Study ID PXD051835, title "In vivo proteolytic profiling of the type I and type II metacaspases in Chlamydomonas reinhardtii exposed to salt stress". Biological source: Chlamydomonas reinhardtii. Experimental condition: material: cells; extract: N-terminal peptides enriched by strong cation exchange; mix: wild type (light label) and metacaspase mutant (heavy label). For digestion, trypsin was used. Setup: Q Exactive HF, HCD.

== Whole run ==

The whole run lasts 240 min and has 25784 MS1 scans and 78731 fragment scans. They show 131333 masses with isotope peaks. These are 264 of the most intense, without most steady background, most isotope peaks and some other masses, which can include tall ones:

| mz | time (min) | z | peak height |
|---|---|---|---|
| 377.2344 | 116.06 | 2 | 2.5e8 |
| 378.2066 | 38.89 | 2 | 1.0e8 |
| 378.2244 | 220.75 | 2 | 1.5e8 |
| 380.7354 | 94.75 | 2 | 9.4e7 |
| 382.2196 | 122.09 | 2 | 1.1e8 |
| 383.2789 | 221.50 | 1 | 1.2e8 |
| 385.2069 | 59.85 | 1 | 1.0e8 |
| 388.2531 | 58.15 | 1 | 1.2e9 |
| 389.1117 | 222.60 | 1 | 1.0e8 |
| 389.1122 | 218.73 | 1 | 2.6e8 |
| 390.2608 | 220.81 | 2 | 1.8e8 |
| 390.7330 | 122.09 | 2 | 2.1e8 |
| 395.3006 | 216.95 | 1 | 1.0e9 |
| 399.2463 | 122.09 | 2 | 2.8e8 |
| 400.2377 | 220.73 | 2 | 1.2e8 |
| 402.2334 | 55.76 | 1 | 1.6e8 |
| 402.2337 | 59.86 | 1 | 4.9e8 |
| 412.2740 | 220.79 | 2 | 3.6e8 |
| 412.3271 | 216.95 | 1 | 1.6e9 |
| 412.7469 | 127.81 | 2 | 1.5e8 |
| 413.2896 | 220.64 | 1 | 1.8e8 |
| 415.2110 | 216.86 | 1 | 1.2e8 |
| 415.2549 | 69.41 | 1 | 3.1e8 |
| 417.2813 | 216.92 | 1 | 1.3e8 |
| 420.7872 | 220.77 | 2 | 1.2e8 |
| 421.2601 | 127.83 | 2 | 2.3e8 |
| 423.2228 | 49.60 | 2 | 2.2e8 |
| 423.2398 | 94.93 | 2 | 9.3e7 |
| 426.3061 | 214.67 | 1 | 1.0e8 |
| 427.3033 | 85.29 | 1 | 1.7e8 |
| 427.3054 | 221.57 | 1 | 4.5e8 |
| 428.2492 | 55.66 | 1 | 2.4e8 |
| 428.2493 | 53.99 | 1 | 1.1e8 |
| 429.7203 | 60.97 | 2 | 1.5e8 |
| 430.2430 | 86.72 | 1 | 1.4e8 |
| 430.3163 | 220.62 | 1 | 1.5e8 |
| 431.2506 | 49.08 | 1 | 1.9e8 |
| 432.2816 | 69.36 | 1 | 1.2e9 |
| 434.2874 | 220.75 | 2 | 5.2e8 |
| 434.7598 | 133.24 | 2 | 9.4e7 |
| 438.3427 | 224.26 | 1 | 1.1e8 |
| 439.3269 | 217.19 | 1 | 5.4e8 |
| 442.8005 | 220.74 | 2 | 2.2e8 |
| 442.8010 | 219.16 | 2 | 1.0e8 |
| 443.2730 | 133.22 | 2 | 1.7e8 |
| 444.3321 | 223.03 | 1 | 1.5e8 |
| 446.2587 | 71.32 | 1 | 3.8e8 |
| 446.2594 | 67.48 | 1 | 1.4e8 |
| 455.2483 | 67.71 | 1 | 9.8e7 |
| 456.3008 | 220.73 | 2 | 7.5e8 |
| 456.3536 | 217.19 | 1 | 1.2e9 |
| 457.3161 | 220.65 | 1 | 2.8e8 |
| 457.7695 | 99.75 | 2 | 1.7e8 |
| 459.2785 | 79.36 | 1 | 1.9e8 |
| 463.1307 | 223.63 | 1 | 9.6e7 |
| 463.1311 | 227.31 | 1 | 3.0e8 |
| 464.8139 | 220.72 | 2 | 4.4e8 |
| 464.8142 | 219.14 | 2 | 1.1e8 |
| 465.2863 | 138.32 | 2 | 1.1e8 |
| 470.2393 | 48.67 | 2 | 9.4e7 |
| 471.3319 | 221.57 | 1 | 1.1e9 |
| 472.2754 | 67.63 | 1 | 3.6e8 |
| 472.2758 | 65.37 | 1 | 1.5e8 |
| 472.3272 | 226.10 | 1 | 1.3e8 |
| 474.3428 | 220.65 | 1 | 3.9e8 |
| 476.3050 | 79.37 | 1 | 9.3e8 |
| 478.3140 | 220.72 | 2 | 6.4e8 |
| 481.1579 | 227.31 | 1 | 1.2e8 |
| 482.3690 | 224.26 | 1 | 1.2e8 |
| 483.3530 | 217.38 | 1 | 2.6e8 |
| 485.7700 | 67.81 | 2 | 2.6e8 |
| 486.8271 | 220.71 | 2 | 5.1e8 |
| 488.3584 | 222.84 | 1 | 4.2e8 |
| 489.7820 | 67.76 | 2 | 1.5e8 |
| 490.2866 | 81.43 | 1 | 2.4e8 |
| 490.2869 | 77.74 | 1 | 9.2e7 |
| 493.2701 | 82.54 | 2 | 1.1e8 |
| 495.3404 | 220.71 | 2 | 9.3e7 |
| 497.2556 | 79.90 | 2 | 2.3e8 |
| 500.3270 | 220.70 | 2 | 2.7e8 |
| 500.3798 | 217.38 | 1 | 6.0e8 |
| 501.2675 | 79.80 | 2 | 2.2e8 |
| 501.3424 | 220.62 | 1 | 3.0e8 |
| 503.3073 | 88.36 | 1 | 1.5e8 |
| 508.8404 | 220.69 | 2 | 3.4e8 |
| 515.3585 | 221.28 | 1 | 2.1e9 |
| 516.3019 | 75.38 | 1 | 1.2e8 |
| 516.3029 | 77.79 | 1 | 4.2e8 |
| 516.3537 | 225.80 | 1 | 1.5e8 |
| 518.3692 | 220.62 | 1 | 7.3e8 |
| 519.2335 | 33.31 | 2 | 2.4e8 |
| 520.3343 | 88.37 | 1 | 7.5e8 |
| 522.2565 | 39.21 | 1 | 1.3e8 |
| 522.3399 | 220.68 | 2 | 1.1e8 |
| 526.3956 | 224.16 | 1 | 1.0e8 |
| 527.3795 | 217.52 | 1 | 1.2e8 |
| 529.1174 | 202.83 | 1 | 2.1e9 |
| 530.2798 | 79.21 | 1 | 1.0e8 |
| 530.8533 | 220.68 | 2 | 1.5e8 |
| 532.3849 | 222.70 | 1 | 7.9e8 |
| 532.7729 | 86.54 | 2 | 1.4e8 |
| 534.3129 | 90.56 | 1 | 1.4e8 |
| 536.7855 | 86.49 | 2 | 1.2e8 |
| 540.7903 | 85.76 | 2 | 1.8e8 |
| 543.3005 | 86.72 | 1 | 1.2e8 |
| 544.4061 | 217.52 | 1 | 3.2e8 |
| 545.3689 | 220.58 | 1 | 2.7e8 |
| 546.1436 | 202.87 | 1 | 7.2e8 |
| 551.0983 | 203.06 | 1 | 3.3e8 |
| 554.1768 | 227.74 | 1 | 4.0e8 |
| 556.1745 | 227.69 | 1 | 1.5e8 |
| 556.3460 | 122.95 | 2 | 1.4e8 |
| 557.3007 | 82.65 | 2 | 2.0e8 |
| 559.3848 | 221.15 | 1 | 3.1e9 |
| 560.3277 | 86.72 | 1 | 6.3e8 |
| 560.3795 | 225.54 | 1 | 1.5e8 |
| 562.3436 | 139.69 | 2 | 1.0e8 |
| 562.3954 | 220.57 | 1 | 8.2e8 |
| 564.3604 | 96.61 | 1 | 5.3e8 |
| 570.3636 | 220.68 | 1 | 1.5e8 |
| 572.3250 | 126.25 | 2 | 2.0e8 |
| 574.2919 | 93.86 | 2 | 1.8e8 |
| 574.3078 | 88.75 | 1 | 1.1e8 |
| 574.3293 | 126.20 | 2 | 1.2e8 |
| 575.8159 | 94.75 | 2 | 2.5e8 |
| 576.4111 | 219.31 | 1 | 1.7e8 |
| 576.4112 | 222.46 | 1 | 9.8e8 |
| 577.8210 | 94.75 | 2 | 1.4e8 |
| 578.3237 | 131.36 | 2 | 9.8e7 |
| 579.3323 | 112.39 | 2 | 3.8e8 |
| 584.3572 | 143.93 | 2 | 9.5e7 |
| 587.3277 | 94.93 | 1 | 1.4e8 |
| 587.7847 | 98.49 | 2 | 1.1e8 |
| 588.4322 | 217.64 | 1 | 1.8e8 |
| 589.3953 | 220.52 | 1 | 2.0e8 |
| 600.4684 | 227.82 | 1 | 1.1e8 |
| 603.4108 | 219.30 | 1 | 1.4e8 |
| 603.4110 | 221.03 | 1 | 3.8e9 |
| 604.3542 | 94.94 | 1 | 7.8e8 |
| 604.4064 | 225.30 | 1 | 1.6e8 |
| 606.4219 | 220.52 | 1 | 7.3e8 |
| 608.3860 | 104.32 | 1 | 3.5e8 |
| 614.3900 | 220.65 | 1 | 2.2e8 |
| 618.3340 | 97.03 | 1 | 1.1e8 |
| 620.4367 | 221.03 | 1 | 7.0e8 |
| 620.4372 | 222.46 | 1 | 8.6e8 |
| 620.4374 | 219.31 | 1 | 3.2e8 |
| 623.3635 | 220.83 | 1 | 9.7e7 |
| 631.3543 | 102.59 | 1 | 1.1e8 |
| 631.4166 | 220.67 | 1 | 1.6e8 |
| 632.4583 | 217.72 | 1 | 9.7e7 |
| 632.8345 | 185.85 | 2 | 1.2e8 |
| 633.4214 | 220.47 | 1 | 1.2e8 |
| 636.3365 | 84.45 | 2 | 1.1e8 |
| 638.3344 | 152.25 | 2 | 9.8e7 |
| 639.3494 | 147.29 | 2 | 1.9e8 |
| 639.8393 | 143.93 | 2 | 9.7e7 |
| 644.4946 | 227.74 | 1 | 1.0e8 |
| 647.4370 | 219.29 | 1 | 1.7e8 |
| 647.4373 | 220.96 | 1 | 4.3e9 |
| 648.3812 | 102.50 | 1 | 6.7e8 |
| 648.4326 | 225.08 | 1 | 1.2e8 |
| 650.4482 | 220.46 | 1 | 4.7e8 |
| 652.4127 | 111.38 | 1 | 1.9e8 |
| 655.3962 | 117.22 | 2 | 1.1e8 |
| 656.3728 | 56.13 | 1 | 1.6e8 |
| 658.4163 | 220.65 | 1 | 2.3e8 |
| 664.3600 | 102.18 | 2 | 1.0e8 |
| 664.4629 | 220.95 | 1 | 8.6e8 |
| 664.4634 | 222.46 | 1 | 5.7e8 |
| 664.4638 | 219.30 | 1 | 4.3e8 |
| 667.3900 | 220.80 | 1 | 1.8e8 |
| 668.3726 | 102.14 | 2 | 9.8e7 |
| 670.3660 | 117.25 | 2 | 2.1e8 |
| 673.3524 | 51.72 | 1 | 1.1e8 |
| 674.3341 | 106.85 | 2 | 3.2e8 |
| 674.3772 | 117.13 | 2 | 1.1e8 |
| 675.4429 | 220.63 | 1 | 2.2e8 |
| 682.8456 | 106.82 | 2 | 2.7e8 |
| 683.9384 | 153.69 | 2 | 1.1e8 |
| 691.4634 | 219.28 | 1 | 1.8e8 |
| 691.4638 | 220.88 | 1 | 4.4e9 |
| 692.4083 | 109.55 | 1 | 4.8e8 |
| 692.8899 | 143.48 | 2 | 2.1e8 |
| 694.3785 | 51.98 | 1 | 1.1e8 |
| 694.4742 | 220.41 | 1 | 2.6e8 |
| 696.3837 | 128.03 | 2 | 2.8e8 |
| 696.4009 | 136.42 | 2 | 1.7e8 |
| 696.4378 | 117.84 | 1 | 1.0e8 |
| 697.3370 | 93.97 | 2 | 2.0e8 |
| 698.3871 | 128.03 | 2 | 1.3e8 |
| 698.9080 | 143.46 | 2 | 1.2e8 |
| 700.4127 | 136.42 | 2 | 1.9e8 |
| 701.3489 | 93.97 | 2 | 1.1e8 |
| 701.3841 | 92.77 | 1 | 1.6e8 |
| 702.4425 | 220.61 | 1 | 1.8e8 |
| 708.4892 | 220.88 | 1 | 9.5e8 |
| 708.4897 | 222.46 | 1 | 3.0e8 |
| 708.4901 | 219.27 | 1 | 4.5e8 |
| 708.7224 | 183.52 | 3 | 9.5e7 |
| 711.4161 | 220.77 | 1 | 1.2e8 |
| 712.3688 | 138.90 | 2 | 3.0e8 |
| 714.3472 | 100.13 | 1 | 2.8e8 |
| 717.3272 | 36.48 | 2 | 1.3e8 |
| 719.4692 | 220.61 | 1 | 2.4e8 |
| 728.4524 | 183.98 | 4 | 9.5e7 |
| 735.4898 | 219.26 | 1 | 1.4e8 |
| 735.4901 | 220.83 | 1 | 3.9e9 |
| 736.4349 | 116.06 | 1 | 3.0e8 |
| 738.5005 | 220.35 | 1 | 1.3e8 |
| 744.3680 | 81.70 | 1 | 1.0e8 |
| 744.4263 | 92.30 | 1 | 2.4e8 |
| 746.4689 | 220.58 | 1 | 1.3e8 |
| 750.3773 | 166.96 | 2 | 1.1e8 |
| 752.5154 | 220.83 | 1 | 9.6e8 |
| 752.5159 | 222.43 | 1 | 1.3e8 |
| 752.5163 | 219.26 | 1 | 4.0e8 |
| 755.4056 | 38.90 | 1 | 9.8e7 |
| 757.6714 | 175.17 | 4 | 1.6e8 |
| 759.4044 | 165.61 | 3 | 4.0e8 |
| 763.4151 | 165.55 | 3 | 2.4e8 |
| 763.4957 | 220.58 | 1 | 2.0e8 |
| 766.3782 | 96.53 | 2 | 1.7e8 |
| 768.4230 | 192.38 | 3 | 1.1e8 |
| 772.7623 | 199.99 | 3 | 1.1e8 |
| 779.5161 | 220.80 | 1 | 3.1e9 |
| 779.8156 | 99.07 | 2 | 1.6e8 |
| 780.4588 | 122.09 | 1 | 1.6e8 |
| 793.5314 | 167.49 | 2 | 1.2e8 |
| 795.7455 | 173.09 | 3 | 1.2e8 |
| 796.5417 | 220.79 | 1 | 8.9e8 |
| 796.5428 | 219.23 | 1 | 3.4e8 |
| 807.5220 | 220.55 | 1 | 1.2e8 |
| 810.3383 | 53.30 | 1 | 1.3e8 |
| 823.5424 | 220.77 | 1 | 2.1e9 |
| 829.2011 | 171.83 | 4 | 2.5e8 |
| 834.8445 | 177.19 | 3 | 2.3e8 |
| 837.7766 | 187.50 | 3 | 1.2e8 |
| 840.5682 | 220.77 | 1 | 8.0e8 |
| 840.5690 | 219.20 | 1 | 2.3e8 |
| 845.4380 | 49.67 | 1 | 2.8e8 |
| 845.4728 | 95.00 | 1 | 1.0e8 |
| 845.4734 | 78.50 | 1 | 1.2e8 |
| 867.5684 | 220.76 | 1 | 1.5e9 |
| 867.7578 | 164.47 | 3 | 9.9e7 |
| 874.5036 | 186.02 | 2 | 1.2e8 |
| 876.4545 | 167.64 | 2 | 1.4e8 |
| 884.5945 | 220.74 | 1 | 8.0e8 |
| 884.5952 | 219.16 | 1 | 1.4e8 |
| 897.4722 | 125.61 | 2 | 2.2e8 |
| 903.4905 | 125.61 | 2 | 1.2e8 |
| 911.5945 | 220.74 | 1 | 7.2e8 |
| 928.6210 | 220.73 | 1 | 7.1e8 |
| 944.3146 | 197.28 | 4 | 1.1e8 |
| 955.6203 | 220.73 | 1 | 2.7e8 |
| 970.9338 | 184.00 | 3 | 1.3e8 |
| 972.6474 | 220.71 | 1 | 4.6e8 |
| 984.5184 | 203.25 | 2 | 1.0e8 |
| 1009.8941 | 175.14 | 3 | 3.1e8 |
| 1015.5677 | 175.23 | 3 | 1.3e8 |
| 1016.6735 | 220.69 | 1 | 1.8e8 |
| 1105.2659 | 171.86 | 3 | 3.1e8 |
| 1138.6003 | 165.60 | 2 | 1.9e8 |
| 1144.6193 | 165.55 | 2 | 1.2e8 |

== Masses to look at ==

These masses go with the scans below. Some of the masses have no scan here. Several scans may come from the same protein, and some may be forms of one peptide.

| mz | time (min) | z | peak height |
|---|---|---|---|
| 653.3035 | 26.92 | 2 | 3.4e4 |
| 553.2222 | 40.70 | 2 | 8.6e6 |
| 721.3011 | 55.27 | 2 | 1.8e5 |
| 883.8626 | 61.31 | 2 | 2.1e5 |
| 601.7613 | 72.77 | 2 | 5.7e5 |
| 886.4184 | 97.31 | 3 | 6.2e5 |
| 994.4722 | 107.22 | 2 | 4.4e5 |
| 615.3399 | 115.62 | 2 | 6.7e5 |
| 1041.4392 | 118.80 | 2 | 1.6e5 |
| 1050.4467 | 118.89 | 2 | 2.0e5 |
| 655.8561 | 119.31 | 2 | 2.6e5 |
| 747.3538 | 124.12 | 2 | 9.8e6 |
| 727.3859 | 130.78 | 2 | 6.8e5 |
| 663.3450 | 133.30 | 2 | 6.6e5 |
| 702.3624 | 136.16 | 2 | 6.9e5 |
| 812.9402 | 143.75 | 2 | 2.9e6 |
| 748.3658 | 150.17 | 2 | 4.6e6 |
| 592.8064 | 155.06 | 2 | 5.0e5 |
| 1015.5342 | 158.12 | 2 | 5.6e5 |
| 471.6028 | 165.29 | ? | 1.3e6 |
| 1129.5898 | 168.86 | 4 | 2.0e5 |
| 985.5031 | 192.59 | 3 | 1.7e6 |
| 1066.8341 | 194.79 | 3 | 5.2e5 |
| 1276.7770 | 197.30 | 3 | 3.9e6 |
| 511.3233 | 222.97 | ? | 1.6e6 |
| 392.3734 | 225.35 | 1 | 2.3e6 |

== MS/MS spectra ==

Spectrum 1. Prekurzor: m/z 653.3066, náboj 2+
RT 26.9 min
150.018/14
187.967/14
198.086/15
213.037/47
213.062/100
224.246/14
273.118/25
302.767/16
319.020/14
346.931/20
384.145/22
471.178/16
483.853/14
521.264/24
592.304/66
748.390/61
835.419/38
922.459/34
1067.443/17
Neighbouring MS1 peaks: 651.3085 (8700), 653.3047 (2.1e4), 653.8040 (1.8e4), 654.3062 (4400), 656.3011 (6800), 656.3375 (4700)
Possible peptides:
1. (pyro)-QGSQSSGVATTGSR, fairly confident
Source protein: Uncharacterized protein (CHLRE_05g244050v5, A0A2K3DS99)
Labelled peaks: 592.304 [y6]; 748.390 [y8]; 835.419 [y9]; 922.459 [y10]; 273.118 [int(GSQ)]; 521.264 [y5]; 384.145 [b4]; 471.178 [b5]

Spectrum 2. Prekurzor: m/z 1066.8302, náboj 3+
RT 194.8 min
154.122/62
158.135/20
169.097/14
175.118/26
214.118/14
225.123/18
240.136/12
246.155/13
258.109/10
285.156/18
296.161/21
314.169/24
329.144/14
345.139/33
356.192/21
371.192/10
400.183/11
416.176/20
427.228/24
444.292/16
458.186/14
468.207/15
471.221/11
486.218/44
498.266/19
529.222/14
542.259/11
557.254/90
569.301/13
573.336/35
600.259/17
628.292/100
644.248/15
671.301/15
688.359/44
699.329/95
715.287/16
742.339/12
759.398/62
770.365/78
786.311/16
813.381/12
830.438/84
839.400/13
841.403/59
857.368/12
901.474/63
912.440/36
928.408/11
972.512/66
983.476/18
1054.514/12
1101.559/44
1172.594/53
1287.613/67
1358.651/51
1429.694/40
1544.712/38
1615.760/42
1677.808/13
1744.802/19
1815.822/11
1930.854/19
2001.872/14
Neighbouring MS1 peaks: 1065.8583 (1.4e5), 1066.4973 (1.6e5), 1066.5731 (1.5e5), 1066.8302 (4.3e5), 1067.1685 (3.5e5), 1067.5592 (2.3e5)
Possible peptides:
1. DDAAAAAAEAAAAEAAAVQAAAEESERLAELDR, tentative
Source protein: Uncharacterized protein (CHLRE_05g244050v5, A0A2K3DS99), if the peptide is right
Labelled peaks: 175.118 [y1]; 786.311 [b9]; 857.368 [b10]; 928.408 [b11]

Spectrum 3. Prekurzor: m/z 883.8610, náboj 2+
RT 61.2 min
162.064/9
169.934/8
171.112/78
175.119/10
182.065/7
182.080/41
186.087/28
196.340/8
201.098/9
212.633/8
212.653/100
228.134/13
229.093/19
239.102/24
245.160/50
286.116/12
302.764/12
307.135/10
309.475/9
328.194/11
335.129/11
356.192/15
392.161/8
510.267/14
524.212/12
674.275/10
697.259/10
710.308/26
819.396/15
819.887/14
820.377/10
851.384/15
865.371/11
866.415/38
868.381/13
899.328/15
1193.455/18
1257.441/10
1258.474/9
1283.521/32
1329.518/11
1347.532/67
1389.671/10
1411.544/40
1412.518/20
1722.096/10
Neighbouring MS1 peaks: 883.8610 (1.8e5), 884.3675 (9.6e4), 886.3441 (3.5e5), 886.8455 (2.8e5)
Possible peptides:
1. GLGQPGPGGM(ox)GGGGM(ox)GGGGGGY, fairly confident
Source protein: RWP-RK domain-containing protein (CHLRE_09g387850v5, A0A2K3DDQ8)
Labelled peaks: 171.112 [b2]; 1347.532 [y18-64]; 182.080 [y1]; 1411.544 [y18]; 1283.521 [b16-17]; 239.102 [y2]; 229.093 [int(GGGG)]; 1193.455 [y16-64]; 899.328 [y12]; 356.192 [b4]; 510.267 [b6]; 228.134 [b3]; 524.212 [y7]; 1257.441 [y16]

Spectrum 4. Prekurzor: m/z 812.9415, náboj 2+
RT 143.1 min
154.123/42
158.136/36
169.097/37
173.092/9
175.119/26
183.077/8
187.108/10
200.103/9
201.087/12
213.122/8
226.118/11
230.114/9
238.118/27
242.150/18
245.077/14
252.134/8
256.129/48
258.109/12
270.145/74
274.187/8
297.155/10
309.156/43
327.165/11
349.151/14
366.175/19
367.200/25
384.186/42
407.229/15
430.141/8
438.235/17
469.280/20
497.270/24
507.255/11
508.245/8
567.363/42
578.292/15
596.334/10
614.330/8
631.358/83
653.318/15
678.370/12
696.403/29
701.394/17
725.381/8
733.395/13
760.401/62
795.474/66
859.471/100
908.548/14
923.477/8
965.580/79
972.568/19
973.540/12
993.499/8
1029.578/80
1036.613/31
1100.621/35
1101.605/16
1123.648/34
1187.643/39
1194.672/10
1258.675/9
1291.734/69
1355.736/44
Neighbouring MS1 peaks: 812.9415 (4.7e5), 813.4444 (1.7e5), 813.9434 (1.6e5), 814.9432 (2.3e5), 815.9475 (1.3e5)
Possible peptides:
1. (pyro)-QAIAASALNRVEDKR, leaning
Source protein: Uncharacterized protein (CHLRE_06g283000v5, A0A2K3DPX6), if the peptide is right
Labelled peaks: 1029.578 [y8]; 1187.643 [y10]; 1100.621 [y9]; 175.119 [y1]; 367.200 [b4]; 438.235 [b5]; 653.318 [b13-17^2]; 578.292 [b7-18]; 507.255 [b6-18]; 1258.675 [y11]; 183.077 [b2]; 508.245 [b6-17]

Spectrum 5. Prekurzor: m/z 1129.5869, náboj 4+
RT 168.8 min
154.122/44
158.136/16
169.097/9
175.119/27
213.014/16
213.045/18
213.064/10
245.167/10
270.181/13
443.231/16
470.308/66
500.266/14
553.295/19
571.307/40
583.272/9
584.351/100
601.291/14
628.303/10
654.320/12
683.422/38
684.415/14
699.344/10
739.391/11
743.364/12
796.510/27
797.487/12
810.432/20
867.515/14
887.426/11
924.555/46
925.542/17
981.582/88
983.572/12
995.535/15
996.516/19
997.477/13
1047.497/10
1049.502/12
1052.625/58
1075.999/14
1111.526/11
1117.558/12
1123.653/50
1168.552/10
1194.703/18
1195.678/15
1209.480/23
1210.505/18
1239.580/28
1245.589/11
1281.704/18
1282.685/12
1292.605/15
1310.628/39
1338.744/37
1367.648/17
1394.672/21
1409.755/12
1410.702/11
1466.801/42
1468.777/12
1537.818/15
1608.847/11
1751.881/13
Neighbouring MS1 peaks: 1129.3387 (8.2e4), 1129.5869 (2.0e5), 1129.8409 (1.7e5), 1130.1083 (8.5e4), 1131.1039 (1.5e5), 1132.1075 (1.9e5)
Possible peptides: unassigned

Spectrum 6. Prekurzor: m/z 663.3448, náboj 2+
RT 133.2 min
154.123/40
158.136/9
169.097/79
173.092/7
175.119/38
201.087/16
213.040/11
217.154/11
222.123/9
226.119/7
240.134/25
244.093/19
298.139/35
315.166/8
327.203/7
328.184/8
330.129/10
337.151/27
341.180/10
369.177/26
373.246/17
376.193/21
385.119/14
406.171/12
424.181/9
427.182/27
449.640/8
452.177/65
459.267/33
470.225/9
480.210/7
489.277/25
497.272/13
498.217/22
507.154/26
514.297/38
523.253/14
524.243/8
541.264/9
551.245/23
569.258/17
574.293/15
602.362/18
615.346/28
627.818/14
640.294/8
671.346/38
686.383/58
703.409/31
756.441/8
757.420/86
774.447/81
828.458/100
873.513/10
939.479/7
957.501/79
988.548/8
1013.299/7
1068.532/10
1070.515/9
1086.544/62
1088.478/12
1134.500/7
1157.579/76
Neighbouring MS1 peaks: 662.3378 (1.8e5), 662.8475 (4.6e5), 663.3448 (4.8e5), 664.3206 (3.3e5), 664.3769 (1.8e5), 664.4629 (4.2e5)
Possible peptides:
1. APAEEAAATPLER, confident
Source protein: GrpE protein homolog (CGE1, Q945T1)
Labelled peaks: 828.458 [y8]; 757.420 [y7]; 169.097 [b2]; 957.501 [y9]; 1157.579 [y11]; 1086.544 [y10]; 686.383 [y6]; 175.119 [y1]; 514.297 [y4]; 298.139 [int(PAE)]; 615.346 [y5]; 427.182 [int(PAEE)]; 369.177 [b4]; 240.134 [b3]; 551.245 [b6-18]; 498.217 [b5]; 569.258 [b6]; 201.087 [int(AE)]; 627.818 [y12^2]; 497.272 [y4-17]; 330.129 [int(AEE)]; 1068.532 [y10-18]; 341.180 [a4]; 470.225 [a5]; 541.264 [a6]; 222.123 [b3-18]; 640.294 [b7]; 315.166 [int(AAAT)]; 480.210 [b5-18]; 173.092 [int(AT)]

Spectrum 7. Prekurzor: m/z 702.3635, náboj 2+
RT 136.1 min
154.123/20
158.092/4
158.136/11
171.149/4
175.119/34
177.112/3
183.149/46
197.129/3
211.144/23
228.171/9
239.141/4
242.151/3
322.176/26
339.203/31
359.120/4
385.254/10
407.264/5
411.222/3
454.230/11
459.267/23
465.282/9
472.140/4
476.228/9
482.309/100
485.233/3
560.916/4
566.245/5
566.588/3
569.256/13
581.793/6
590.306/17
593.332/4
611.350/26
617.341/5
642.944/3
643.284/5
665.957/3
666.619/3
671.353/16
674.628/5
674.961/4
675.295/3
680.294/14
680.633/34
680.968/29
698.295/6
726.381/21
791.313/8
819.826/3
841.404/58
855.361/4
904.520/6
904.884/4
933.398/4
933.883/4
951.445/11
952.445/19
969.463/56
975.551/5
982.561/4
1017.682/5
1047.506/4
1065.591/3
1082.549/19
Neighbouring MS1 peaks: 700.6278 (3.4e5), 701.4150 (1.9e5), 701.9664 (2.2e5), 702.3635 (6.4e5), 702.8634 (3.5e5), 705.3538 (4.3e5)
Possible peptides:
1. (pyro)-QLPLQDDEPPLR, confident
Source protein: Uncharacterized protein (CHLRE_02g093350v5, A0A2K3E1E9)
Labelled peaks: 482.309 [y4]; 841.404 [y7]; 969.463 [y8]; 183.149 [int(LP-28)]; 175.119 [y1]; 339.203 [int(PLQ)]; 322.176 [b3]; 611.350 [y5]; 211.144 [int(LP)]; 726.381 [y6]; 1082.549 [y9]; 952.445 [y8-17]; 590.306 [y10^2]; 569.256 [int(PLQDD)]; 454.230 [int(PLQD)]; 951.445 [y8-18]; 385.254 [y3]; 476.228 [y8-18^2]; 465.282 [y4-17]; 581.793 [y10-17^2]; 698.295 [int(PLQDDE)]; 158.092 [y1-17]; 359.120 [int(QDD)]; 197.129 [a2]; 242.151 [int(LQ)]; 485.233 [y8^2]

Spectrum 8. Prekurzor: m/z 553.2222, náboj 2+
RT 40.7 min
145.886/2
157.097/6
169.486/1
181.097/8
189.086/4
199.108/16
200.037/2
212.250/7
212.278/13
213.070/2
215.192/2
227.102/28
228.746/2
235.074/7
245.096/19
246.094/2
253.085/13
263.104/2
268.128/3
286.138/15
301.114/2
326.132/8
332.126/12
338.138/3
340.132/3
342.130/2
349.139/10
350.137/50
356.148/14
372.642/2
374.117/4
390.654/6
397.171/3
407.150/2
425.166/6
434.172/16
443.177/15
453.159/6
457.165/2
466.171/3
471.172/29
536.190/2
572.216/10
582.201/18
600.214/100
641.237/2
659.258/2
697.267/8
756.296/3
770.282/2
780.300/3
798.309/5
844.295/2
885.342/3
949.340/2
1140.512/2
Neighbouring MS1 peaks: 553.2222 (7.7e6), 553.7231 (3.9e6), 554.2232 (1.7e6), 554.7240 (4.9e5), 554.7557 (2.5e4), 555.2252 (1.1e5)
Possible peptides:
1. GVPEEDEPM(ox)S, tentative
Source protein: Sm protein F (CHLRE_05g241300v5, A8J834), if the peptide is right
Labelled peaks: 350.137 [y3]; 286.138 [y3-64]; 253.085 [y2]; 332.126 [y3-18]; 235.074 [y2-18]; 157.097 [b2]; 189.086 [y2-64]; 756.296 [b7]; 885.342 [y8-64]; 949.340 [y8]

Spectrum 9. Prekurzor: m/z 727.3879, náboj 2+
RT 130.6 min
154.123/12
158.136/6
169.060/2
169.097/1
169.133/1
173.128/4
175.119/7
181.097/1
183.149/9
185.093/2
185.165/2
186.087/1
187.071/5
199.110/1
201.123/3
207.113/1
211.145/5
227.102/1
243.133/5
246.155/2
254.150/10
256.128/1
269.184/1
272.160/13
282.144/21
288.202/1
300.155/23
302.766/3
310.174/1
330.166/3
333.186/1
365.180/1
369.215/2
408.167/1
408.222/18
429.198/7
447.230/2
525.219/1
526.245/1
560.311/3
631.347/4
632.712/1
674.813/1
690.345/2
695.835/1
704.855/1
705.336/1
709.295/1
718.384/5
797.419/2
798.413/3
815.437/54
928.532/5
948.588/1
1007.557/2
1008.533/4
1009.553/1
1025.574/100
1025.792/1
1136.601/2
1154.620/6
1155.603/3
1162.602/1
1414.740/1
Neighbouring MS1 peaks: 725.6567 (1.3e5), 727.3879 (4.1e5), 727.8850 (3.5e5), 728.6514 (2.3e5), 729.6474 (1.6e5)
Possible peptides:
1. (ac)-GSLEPLPSALNSAR, confident
Source protein: B30.2/SPRY domain-containing protein (CHLRE_09g387801v5, A0A2K3DDV6)
Labelled peaks: 1025.574 [y10]; 815.437 [y8]; 300.155 [b3]; 282.144 [b3-18]; 408.222 [y8^2]; 272.160 [a3]; 183.149 [int(PL-28)]; 175.119 [y1]; 429.198 [b4]; 1154.620 [y11]; 211.145 [int(PL)]; 187.071 [b2]; 718.384 [y7]; 243.133 [int(LE)]; 928.532 [y9]; 173.128 [int(SL-28)]; 631.347 [y6]; 1008.533 [y10-17]; 560.311 [y5]; 201.123 [int(SL)]; 798.413 [y8-17]; 330.166 [int(SLE)]; 447.230 [y4]; 1136.601 [y11-18]; 169.060 [b2-18]; 185.093 [int(PS)]; 246.155 [y2]; 369.215 [int(LPSA)]; 797.419 [y8-18]; 227.102 [int(EP)]; 526.245 [b5]; 256.128 [int(PSA)]; 333.186 [y3]

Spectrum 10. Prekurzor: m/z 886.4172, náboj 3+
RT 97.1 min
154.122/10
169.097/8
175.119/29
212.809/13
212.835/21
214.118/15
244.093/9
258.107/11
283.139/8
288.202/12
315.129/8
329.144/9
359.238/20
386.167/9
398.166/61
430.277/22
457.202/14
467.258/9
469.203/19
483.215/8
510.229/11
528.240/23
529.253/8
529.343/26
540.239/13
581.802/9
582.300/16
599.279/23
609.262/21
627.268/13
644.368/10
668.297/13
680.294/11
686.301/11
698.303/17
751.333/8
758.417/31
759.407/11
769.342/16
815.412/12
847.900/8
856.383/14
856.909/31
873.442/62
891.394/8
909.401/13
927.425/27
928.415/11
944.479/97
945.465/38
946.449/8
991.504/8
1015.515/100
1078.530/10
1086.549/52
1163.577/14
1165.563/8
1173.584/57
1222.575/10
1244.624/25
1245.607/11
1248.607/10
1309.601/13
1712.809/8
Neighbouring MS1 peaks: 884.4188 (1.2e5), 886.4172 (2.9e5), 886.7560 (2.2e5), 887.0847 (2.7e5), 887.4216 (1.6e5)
Possible peptides:
1. AAAADGAASTSAPGAGDAASAAADNDVAALR, confident
Source protein: Uncharacterized protein (CHLRE_12g552550v5, A0A2K3D633)
Labelled peaks: 1015.515 [y10]; 944.479 [y9]; 873.442 [y8]; 398.166 [int(PGAGD)]; 1173.584 [y12]; 1086.549 [y11]; 758.417 [y7]; 856.909 [y19^2]; 175.119 [y1]; 927.425 [b12-18]; 529.343 [y5]; 1244.624 [y13]; 528.240 [b7]; 599.279 [b8]; 430.277 [y4]; 359.238 [y3]; 469.203 [int(PGAGDA)]; 769.342 [b10-18]; 214.118 [b3]; 856.383 [b11-18]; 457.202 [b6]; 668.297 [b9-18]; 288.202 [y2]; 258.107 [int(AAD)]; 686.301 [b9]; 510.229 [b7-18]; 1222.575 [y28^2]; 644.368 [y6]; 244.093 [int(ADG)]; 329.144 [int(NDV)]; 847.900 [y19-18^2]; 315.129 [int(AADG)]; 283.139 [int(PGAG)]; 1712.809 [y19]; 169.097 [int(AP)]

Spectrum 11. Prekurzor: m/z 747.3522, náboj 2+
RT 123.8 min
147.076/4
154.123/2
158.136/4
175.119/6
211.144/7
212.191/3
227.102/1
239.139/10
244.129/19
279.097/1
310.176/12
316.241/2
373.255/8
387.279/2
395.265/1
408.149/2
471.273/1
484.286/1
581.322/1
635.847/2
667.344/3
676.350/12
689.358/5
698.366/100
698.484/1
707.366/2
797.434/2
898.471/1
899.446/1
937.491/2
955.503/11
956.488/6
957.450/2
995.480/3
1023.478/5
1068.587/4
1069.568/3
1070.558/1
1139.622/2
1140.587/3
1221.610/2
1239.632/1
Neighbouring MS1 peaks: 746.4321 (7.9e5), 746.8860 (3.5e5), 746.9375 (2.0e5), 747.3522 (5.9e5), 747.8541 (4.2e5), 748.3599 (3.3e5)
Possible peptides: unidentified

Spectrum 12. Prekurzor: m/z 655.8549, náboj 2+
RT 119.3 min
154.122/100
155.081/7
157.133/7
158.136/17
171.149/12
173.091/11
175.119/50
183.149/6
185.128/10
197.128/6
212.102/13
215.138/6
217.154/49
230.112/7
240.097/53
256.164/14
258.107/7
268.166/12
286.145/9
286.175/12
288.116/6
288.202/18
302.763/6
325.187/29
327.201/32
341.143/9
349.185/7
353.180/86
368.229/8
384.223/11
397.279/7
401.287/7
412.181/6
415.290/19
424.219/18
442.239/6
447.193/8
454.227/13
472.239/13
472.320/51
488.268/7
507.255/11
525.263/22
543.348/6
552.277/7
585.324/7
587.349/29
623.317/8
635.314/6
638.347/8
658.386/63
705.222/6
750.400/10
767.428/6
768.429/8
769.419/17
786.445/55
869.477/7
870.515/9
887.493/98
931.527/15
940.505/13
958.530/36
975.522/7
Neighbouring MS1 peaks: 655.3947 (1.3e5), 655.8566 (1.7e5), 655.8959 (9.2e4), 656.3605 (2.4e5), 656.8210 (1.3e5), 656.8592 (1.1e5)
Possible peptides:
1. (pyro)-QQLATQADAIIR, confident
Source protein: Proteome of basal body protein 15 (POB15, A0A2K3DDJ2)
Labelled peaks: 887.493 [y8]; 353.180 [b3]; 658.386 [y6]; 786.445 [y7]; 240.097 [b2]; 472.320 [y4]; 175.119 [y1]; 958.530 [y9]; 587.349 [y5]; 325.187 [a3]; 525.263 [b5]; 288.202 [y2]; 424.219 [b4]; 769.419 [y7-17]; 212.102 [a2]; 286.175 [int(LAT)]; 268.166 [int(LAT-18)]; 507.255 [b5-18]; 173.091 [int(AT)]; 185.128 [int(LA)]; 768.429 [y7-18]; 157.133 [int(LA-28)]; 230.112 [int(TQ)]; 401.287 [y3]; 869.477 [y8-18]; 155.081 [int(AT-18)]; 258.107 [int(ADA)]; 635.314 [b6-18]

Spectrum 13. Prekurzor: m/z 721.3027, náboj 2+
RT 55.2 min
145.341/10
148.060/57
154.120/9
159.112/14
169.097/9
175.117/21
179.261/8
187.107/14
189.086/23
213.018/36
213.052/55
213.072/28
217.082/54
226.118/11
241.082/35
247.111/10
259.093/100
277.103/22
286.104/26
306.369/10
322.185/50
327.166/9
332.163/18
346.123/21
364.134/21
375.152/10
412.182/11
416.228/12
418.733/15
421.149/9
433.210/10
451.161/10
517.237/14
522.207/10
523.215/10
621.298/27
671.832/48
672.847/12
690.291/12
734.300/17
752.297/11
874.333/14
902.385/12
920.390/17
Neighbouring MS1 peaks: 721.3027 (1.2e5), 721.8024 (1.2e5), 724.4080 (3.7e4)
Possible peptides:
1. VSYTEDGPAASSEE, confident
Source protein: GrpE protein homolog (CGE1, Q945T1)
Labelled peaks: 259.093 [y2-18]; 148.060 [y1]; 277.103 [y2]; 364.134 [y3]; 346.123 [y3-18]; 332.163 [b3-18]; 734.300 [b7-18]; 920.390 [b9]; 187.107 [b2]; 159.112 [a2]; 690.291 [y7]; 902.385 [b9-18]; 752.297 [b7]; 226.118 [int(GPA)]; 451.161 [y4]; 375.152 [int(ASSE)]; 522.207 [y5]; 433.210 [b4-18]; 327.166 [int(PAAS)]; 169.097 [b2-18]

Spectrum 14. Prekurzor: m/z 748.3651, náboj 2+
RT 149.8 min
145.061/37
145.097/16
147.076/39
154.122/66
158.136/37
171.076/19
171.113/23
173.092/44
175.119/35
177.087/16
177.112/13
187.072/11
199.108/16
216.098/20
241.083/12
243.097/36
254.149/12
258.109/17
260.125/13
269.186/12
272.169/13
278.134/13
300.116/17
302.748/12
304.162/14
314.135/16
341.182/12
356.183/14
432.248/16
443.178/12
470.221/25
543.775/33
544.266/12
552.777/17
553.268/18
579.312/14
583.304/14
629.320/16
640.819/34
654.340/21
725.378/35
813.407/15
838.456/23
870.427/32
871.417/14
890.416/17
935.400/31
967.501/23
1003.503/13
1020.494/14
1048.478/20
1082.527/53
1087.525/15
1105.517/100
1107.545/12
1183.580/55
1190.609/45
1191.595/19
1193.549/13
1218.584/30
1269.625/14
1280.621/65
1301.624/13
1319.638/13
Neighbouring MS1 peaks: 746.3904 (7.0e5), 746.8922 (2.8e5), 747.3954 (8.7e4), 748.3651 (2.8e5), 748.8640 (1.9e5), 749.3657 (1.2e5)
Possible peptides: none found

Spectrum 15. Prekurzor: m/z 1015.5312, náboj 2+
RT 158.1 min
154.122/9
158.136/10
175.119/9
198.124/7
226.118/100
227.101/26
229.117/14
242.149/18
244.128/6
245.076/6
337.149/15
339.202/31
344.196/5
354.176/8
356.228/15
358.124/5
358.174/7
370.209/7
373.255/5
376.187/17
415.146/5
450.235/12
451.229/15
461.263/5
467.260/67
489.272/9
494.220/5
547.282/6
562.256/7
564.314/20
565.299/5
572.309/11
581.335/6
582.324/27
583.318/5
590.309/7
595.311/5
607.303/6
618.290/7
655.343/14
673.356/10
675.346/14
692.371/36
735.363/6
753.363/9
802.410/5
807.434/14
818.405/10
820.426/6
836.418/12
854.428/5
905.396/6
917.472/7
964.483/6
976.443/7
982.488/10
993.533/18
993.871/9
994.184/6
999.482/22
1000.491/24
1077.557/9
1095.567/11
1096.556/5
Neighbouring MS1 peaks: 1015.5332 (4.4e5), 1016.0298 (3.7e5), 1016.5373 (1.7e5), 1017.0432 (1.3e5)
Possible peptides:
1. EVFLTTYQLQPQPQLQP, confident
Source protein: Uncharacterized protein (CHLRE_05g246400v5, A0A2K3DS46)
Labelled peaks: 226.118 [y2-18]; 467.260 [y4-18]; 692.371 [int(PQPQLQ)]; 339.202 [y3-18]; 582.324 [y5]; 227.101 [y2-17]; 564.314 [int(PQPQL)]; 376.187 [b3]; 451.229 [int(QPQP)]; 807.434 [y7]; 229.117 [b2]; 836.418 [b7-18]; 572.309 [b5-18]; 1095.567 [b9]; 673.356 [b6-18]; 982.488 [b8]; 489.272 [b4]; 1077.557 [b9-18]; 354.176 [int(QPQ)]; 370.209 [int(QLQ)]; 358.174 [b3-18]; 590.309 [b5]; 244.128 [y2]; 964.483 [b8-18]; 565.299 [y5-17]; 854.428 [b7]

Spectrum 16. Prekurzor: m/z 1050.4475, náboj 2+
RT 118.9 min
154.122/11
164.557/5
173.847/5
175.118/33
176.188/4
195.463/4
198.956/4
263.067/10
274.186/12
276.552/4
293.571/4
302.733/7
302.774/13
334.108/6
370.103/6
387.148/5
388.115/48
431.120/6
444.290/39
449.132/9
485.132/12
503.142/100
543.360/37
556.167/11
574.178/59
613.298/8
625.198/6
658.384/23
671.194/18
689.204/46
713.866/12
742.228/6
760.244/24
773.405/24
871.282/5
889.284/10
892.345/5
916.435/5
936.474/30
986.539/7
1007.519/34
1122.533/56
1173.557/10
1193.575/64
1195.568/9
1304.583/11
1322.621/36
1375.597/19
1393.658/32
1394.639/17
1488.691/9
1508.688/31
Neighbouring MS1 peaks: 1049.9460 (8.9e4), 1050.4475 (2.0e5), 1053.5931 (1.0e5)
Possible peptides:
1. QEM(ox)DADAEADAYDDVGLVR via the M+1 peak, fairly confident
2. Q(deam)EM(ox)DADAEADAYDDVGLVR, doubtful
The 1 Da shift has two readings: isotope or deamidation.
Source protein: Uncharacterized protein (CHLRE_07g315400v5, A8I699)
Labelled peaks (first sequence): 503.142 [b4-17]; 1193.575 [y11]; 574.178 [b5-17]; 1122.533 [y10]; 388.115 [b3-17]; 689.204 [b6-17]; 444.290 [y4]; 543.360 [y5]; 1322.621 [y12]; 1007.519 [y9]; 175.118 [y1]; 1393.658 [y13]; 1508.688 [y14]; 936.474 [y8]; 760.244 [b7-17]; 773.405 [y7]; 658.384 [y6]; 274.186 [y2]; 263.067 [int(M(ox)D)]; 889.284 [b8-17]; 449.132 [int(M(ox)DAD)]; 334.108 [int(M(ox)DA)]; 387.148 [int(ADAE)]

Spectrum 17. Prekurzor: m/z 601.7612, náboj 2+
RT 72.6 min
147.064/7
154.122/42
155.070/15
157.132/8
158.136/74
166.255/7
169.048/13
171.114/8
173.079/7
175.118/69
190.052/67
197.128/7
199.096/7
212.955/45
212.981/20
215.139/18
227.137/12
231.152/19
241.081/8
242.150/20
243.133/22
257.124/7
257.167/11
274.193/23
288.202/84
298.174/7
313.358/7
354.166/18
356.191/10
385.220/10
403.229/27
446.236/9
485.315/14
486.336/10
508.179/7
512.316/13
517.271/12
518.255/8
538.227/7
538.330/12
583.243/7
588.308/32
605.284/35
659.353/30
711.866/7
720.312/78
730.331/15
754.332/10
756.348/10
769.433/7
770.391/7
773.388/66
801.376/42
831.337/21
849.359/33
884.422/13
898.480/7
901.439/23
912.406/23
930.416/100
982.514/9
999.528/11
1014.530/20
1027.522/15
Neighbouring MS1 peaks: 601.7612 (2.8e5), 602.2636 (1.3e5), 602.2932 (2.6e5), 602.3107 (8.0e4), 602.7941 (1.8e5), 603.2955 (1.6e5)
Possible peptides:
1. (pyro)-QELEDSDDIR, confident
Source protein: Golgi apparatus protein 1 (CHLRE_12g503500v5, A0A2K3D338)
Labelled peaks: 288.202 [y2]; 720.312 [y6]; 175.118 [y1]; 605.284 [y5]; 849.359 [y7]; 403.229 [y3]; 831.337 [y7-18]; 354.166 [b3]; 385.220 [y3-18]; 518.255 [y4]; 241.081 [b2]

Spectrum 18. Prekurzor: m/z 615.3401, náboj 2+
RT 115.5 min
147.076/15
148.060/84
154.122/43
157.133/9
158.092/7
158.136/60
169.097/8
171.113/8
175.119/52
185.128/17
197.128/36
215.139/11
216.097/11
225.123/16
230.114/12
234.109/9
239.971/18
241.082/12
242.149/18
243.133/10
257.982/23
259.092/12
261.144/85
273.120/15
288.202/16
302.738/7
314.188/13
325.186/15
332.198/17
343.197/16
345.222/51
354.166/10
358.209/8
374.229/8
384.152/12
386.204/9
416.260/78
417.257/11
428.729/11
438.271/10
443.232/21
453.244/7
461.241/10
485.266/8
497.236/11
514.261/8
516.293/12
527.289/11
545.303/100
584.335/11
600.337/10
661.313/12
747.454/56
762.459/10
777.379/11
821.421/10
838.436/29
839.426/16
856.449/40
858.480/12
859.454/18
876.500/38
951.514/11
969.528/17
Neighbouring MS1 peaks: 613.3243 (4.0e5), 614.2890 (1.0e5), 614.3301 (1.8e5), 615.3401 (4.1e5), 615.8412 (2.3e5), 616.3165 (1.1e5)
Possible peptides:
1. LAGTLQSQGLLE, confident
Source protein: Protein kinase domain-containing protein (CHLRE_12g517600v5, A8J691)
Labelled peaks: 261.144 [y2]; 148.060 [y1]; 856.449 [b9]; 838.436 [b9-18]; 242.149 [b3]; 969.528 [b10]; 185.128 [b2]; 839.426 [b9-17]; 343.197 [b4]; 325.186 [b4-18]; 273.120 [int(SQG)]; 230.114 [int(AGT)]; 584.335 [b6]; 438.271 [b5-18]; 243.133 [y2-18]; 386.204 [int(SQGL)]; 157.133 [a2]; 374.229 [y3]

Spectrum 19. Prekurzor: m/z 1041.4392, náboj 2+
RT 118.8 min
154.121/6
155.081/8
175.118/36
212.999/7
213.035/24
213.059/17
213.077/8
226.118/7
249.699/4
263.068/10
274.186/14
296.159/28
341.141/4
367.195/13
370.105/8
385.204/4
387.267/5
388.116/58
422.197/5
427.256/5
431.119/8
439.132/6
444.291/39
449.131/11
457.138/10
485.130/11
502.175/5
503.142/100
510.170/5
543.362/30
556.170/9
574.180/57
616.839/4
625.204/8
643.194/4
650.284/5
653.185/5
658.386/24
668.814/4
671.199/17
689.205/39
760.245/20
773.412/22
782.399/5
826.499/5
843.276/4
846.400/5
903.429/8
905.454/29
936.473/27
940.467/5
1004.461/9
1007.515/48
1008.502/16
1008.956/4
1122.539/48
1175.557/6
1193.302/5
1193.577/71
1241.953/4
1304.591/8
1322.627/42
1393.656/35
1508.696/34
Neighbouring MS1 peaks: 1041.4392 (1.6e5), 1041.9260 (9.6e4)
Possible peptides:
1. (pyro)-QEM(ox)DADAEADAYDDVGLVR, confident
Source protein: Uncharacterized protein (CHLRE_07g315400v5, A8I699)
Labelled peaks: 503.142 [b4]; 1193.577 [y11]; 388.116 [b3]; 574.180 [b5]; 1122.539 [y10]; 1007.515 [y9]; 1322.627 [y12]; 689.205 [b6]; 444.291 [y4]; 175.118 [y1]; 1393.656 [y13]; 1508.696 [y14]; 543.362 [y5]; 936.473 [y8]; 658.386 [y6]; 773.412 [y7]; 760.245 [b7]; 671.199 [b6-18]; 274.186 [y2]; 485.130 [b4-18]; 449.131 [int(M(ox)DAD)]; 263.068 [int(M(ox)D)]; 556.170 [b5-18]; 370.105 [b3-18]; 625.204 [b6-64]; 1175.557 [y11-18]; 387.267 [y3]

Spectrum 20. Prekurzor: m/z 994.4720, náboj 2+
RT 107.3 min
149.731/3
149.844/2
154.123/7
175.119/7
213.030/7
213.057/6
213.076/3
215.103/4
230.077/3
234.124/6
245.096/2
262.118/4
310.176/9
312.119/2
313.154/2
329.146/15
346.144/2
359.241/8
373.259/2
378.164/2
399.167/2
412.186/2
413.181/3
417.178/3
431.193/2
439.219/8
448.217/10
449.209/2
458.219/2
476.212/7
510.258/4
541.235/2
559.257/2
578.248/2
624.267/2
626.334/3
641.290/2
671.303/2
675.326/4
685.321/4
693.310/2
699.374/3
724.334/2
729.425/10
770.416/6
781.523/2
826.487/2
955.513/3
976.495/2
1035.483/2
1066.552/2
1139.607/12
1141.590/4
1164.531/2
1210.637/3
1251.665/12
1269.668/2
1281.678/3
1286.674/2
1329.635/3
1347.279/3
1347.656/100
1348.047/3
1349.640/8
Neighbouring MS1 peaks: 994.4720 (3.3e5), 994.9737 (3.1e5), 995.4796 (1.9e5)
Possible peptides: not identified

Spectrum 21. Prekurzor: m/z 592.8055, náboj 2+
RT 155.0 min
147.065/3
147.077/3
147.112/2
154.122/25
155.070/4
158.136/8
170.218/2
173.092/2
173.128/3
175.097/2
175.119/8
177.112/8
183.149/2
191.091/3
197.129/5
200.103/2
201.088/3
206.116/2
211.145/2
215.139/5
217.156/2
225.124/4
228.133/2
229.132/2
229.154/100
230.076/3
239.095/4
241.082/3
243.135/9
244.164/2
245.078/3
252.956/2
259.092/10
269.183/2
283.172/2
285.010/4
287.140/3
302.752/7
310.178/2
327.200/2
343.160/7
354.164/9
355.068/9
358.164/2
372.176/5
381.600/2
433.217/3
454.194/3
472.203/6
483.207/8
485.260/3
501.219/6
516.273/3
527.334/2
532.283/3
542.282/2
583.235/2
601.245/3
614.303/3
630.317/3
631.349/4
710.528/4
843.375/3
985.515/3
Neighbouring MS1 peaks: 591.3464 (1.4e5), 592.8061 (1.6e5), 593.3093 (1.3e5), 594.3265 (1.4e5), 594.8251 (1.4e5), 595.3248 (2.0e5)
Possible peptides:
1. ELEELNDIPL, fairly confident
Source protein: Uncharacterized protein (CHLRE_08g378500v5, A0A2K3DHW4)
Labelled peaks: 229.154 [y2]; 259.092 [int(EE)]; 354.164 [b3-18]; 243.135 [b2]; 483.207 [b4-18]; 343.160 [int(LND)]; 501.219 [b4]; 472.203 [int(ELND)]; 215.139 [a2]; 372.176 [b3]; 225.124 [b2-18]; 843.375 [b7]; 230.076 [int(ND)]; 614.303 [b5]; 485.260 [int(LEEL)]; 241.082 [int(EE-18)]; 211.145 [y2-18]; 228.133 [int(LN)]

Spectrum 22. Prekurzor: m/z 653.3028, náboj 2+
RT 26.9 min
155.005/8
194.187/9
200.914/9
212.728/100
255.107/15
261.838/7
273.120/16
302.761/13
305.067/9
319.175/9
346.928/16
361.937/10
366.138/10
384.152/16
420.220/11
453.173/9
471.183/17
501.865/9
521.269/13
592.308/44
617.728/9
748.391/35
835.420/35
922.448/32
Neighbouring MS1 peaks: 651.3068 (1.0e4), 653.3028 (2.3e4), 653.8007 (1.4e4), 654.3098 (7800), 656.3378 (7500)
The same precursor as scan 1 and at about the same time. Recurring here: that scan's b4, b5, y5, y6, y8, y9 and y10.
Possible peptides:
1. (pyro)-QGSQSSGVATTGSR, confident
Source protein: Uncharacterized protein (CHLRE_05g244050v5, A0A2K3DS99)
Labelled peaks: 592.308 [y6]; 748.391 [y8]; 835.420 [y9]; 922.448 [y10]; 471.183 [b5]; 273.120 [int(GSQ)]; 384.152 [b4]; 255.107 [int(GSQ-18)]; 521.269 [y5]; 420.220 [y4]; 366.138 [b4-18]; 453.173 [b5-18]; 319.175 [y3]

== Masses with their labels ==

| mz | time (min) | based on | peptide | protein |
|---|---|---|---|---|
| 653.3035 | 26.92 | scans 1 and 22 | (pyro)-QGSQSSGVATTGSR | Uncharacterized protein (A0A2K3DS99) |
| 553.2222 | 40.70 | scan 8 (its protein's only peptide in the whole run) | GVPEEDEPM(ox)S (only a guess) | Sm protein F (A8J834), if the peptide is right (rests on one peptide) |
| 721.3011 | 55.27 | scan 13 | VSYTEDGPAASSEE | CGE1 |
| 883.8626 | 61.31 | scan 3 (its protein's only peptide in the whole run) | GLGQPGPGGM(ox)GGGGM(ox)GGGGGGY | RWP-RK domain-containing protein (A0A2K3DDQ8) (rests on one peptide) |
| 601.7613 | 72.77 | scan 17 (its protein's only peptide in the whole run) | (pyro)-QELEDSDDIR | Golgi apparatus protein 1 (A0A2K3D338) (rests on one peptide) |
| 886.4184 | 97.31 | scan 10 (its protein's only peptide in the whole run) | AAAADGAASTSAPGAGDAASAAADNDVAALR | Uncharacterized protein (A0A2K3D633) (rests on one peptide) |
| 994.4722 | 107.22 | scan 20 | no label | - |
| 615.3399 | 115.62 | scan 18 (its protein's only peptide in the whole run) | LAGTLQSQGLLE | Protein kinase domain-containing protein (A8J691) (rests on one peptide) |
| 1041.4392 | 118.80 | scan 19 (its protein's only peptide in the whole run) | (pyro)-QEM(ox)DADAEADAYDDVGLVR | Uncharacterized protein (A8I699) (rests on one peptide) |
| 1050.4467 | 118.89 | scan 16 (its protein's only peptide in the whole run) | QEM(ox)DADAEADAYDDVGLVR via the M+1 peak | Uncharacterized protein (A8I699) (rests on one peptide) |
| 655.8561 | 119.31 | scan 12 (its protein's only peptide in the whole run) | (pyro)-QQLATQADAIIR | POB15 (rests on one peptide) |
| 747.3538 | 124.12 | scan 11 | no label | - |
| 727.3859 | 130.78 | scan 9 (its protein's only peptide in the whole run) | (ac)-GSLEPLPSALNSAR | B30.2/SPRY domain-containing protein (A0A2K3DDV6) (rests on one peptide) |
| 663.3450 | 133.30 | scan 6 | APAEEAAATPLER | CGE1 |
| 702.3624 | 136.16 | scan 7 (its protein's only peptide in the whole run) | (pyro)-QLPLQDDEPPLR | Uncharacterized protein (A0A2K3E1E9) (rests on one peptide) |
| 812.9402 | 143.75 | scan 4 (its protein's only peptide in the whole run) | (pyro)-QAIAASALNRVEDKR (uncertain) | Uncharacterized protein (A0A2K3DPX6), if the peptide is right (rests on one peptide) |
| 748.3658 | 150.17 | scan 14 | no label | - |
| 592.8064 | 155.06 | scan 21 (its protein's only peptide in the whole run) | ELEELNDIPL | Uncharacterized protein (A0A2K3DHW4) (rests on one peptide) |
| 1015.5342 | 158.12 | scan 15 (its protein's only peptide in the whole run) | EVFLTTYQLQPQPQLQP | Uncharacterized protein (A0A2K3DS46) (rests on one peptide) |
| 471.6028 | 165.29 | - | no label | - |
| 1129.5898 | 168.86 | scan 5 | no label | - |
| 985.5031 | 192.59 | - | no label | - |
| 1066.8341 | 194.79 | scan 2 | DDAAAAAAEAAAAEAAAVQAAAEESERLAELDR (uncertain) | Uncharacterized protein (A0A2K3DS99), if the peptide is right |
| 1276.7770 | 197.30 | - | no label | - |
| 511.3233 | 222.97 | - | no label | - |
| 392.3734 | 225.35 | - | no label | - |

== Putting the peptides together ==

- Scans 6 and 13: 2 peptides of GrpE protein homolog (CGE1, Q945T1). These scans cover residues 51-63 and 247-260 of its 260 residues.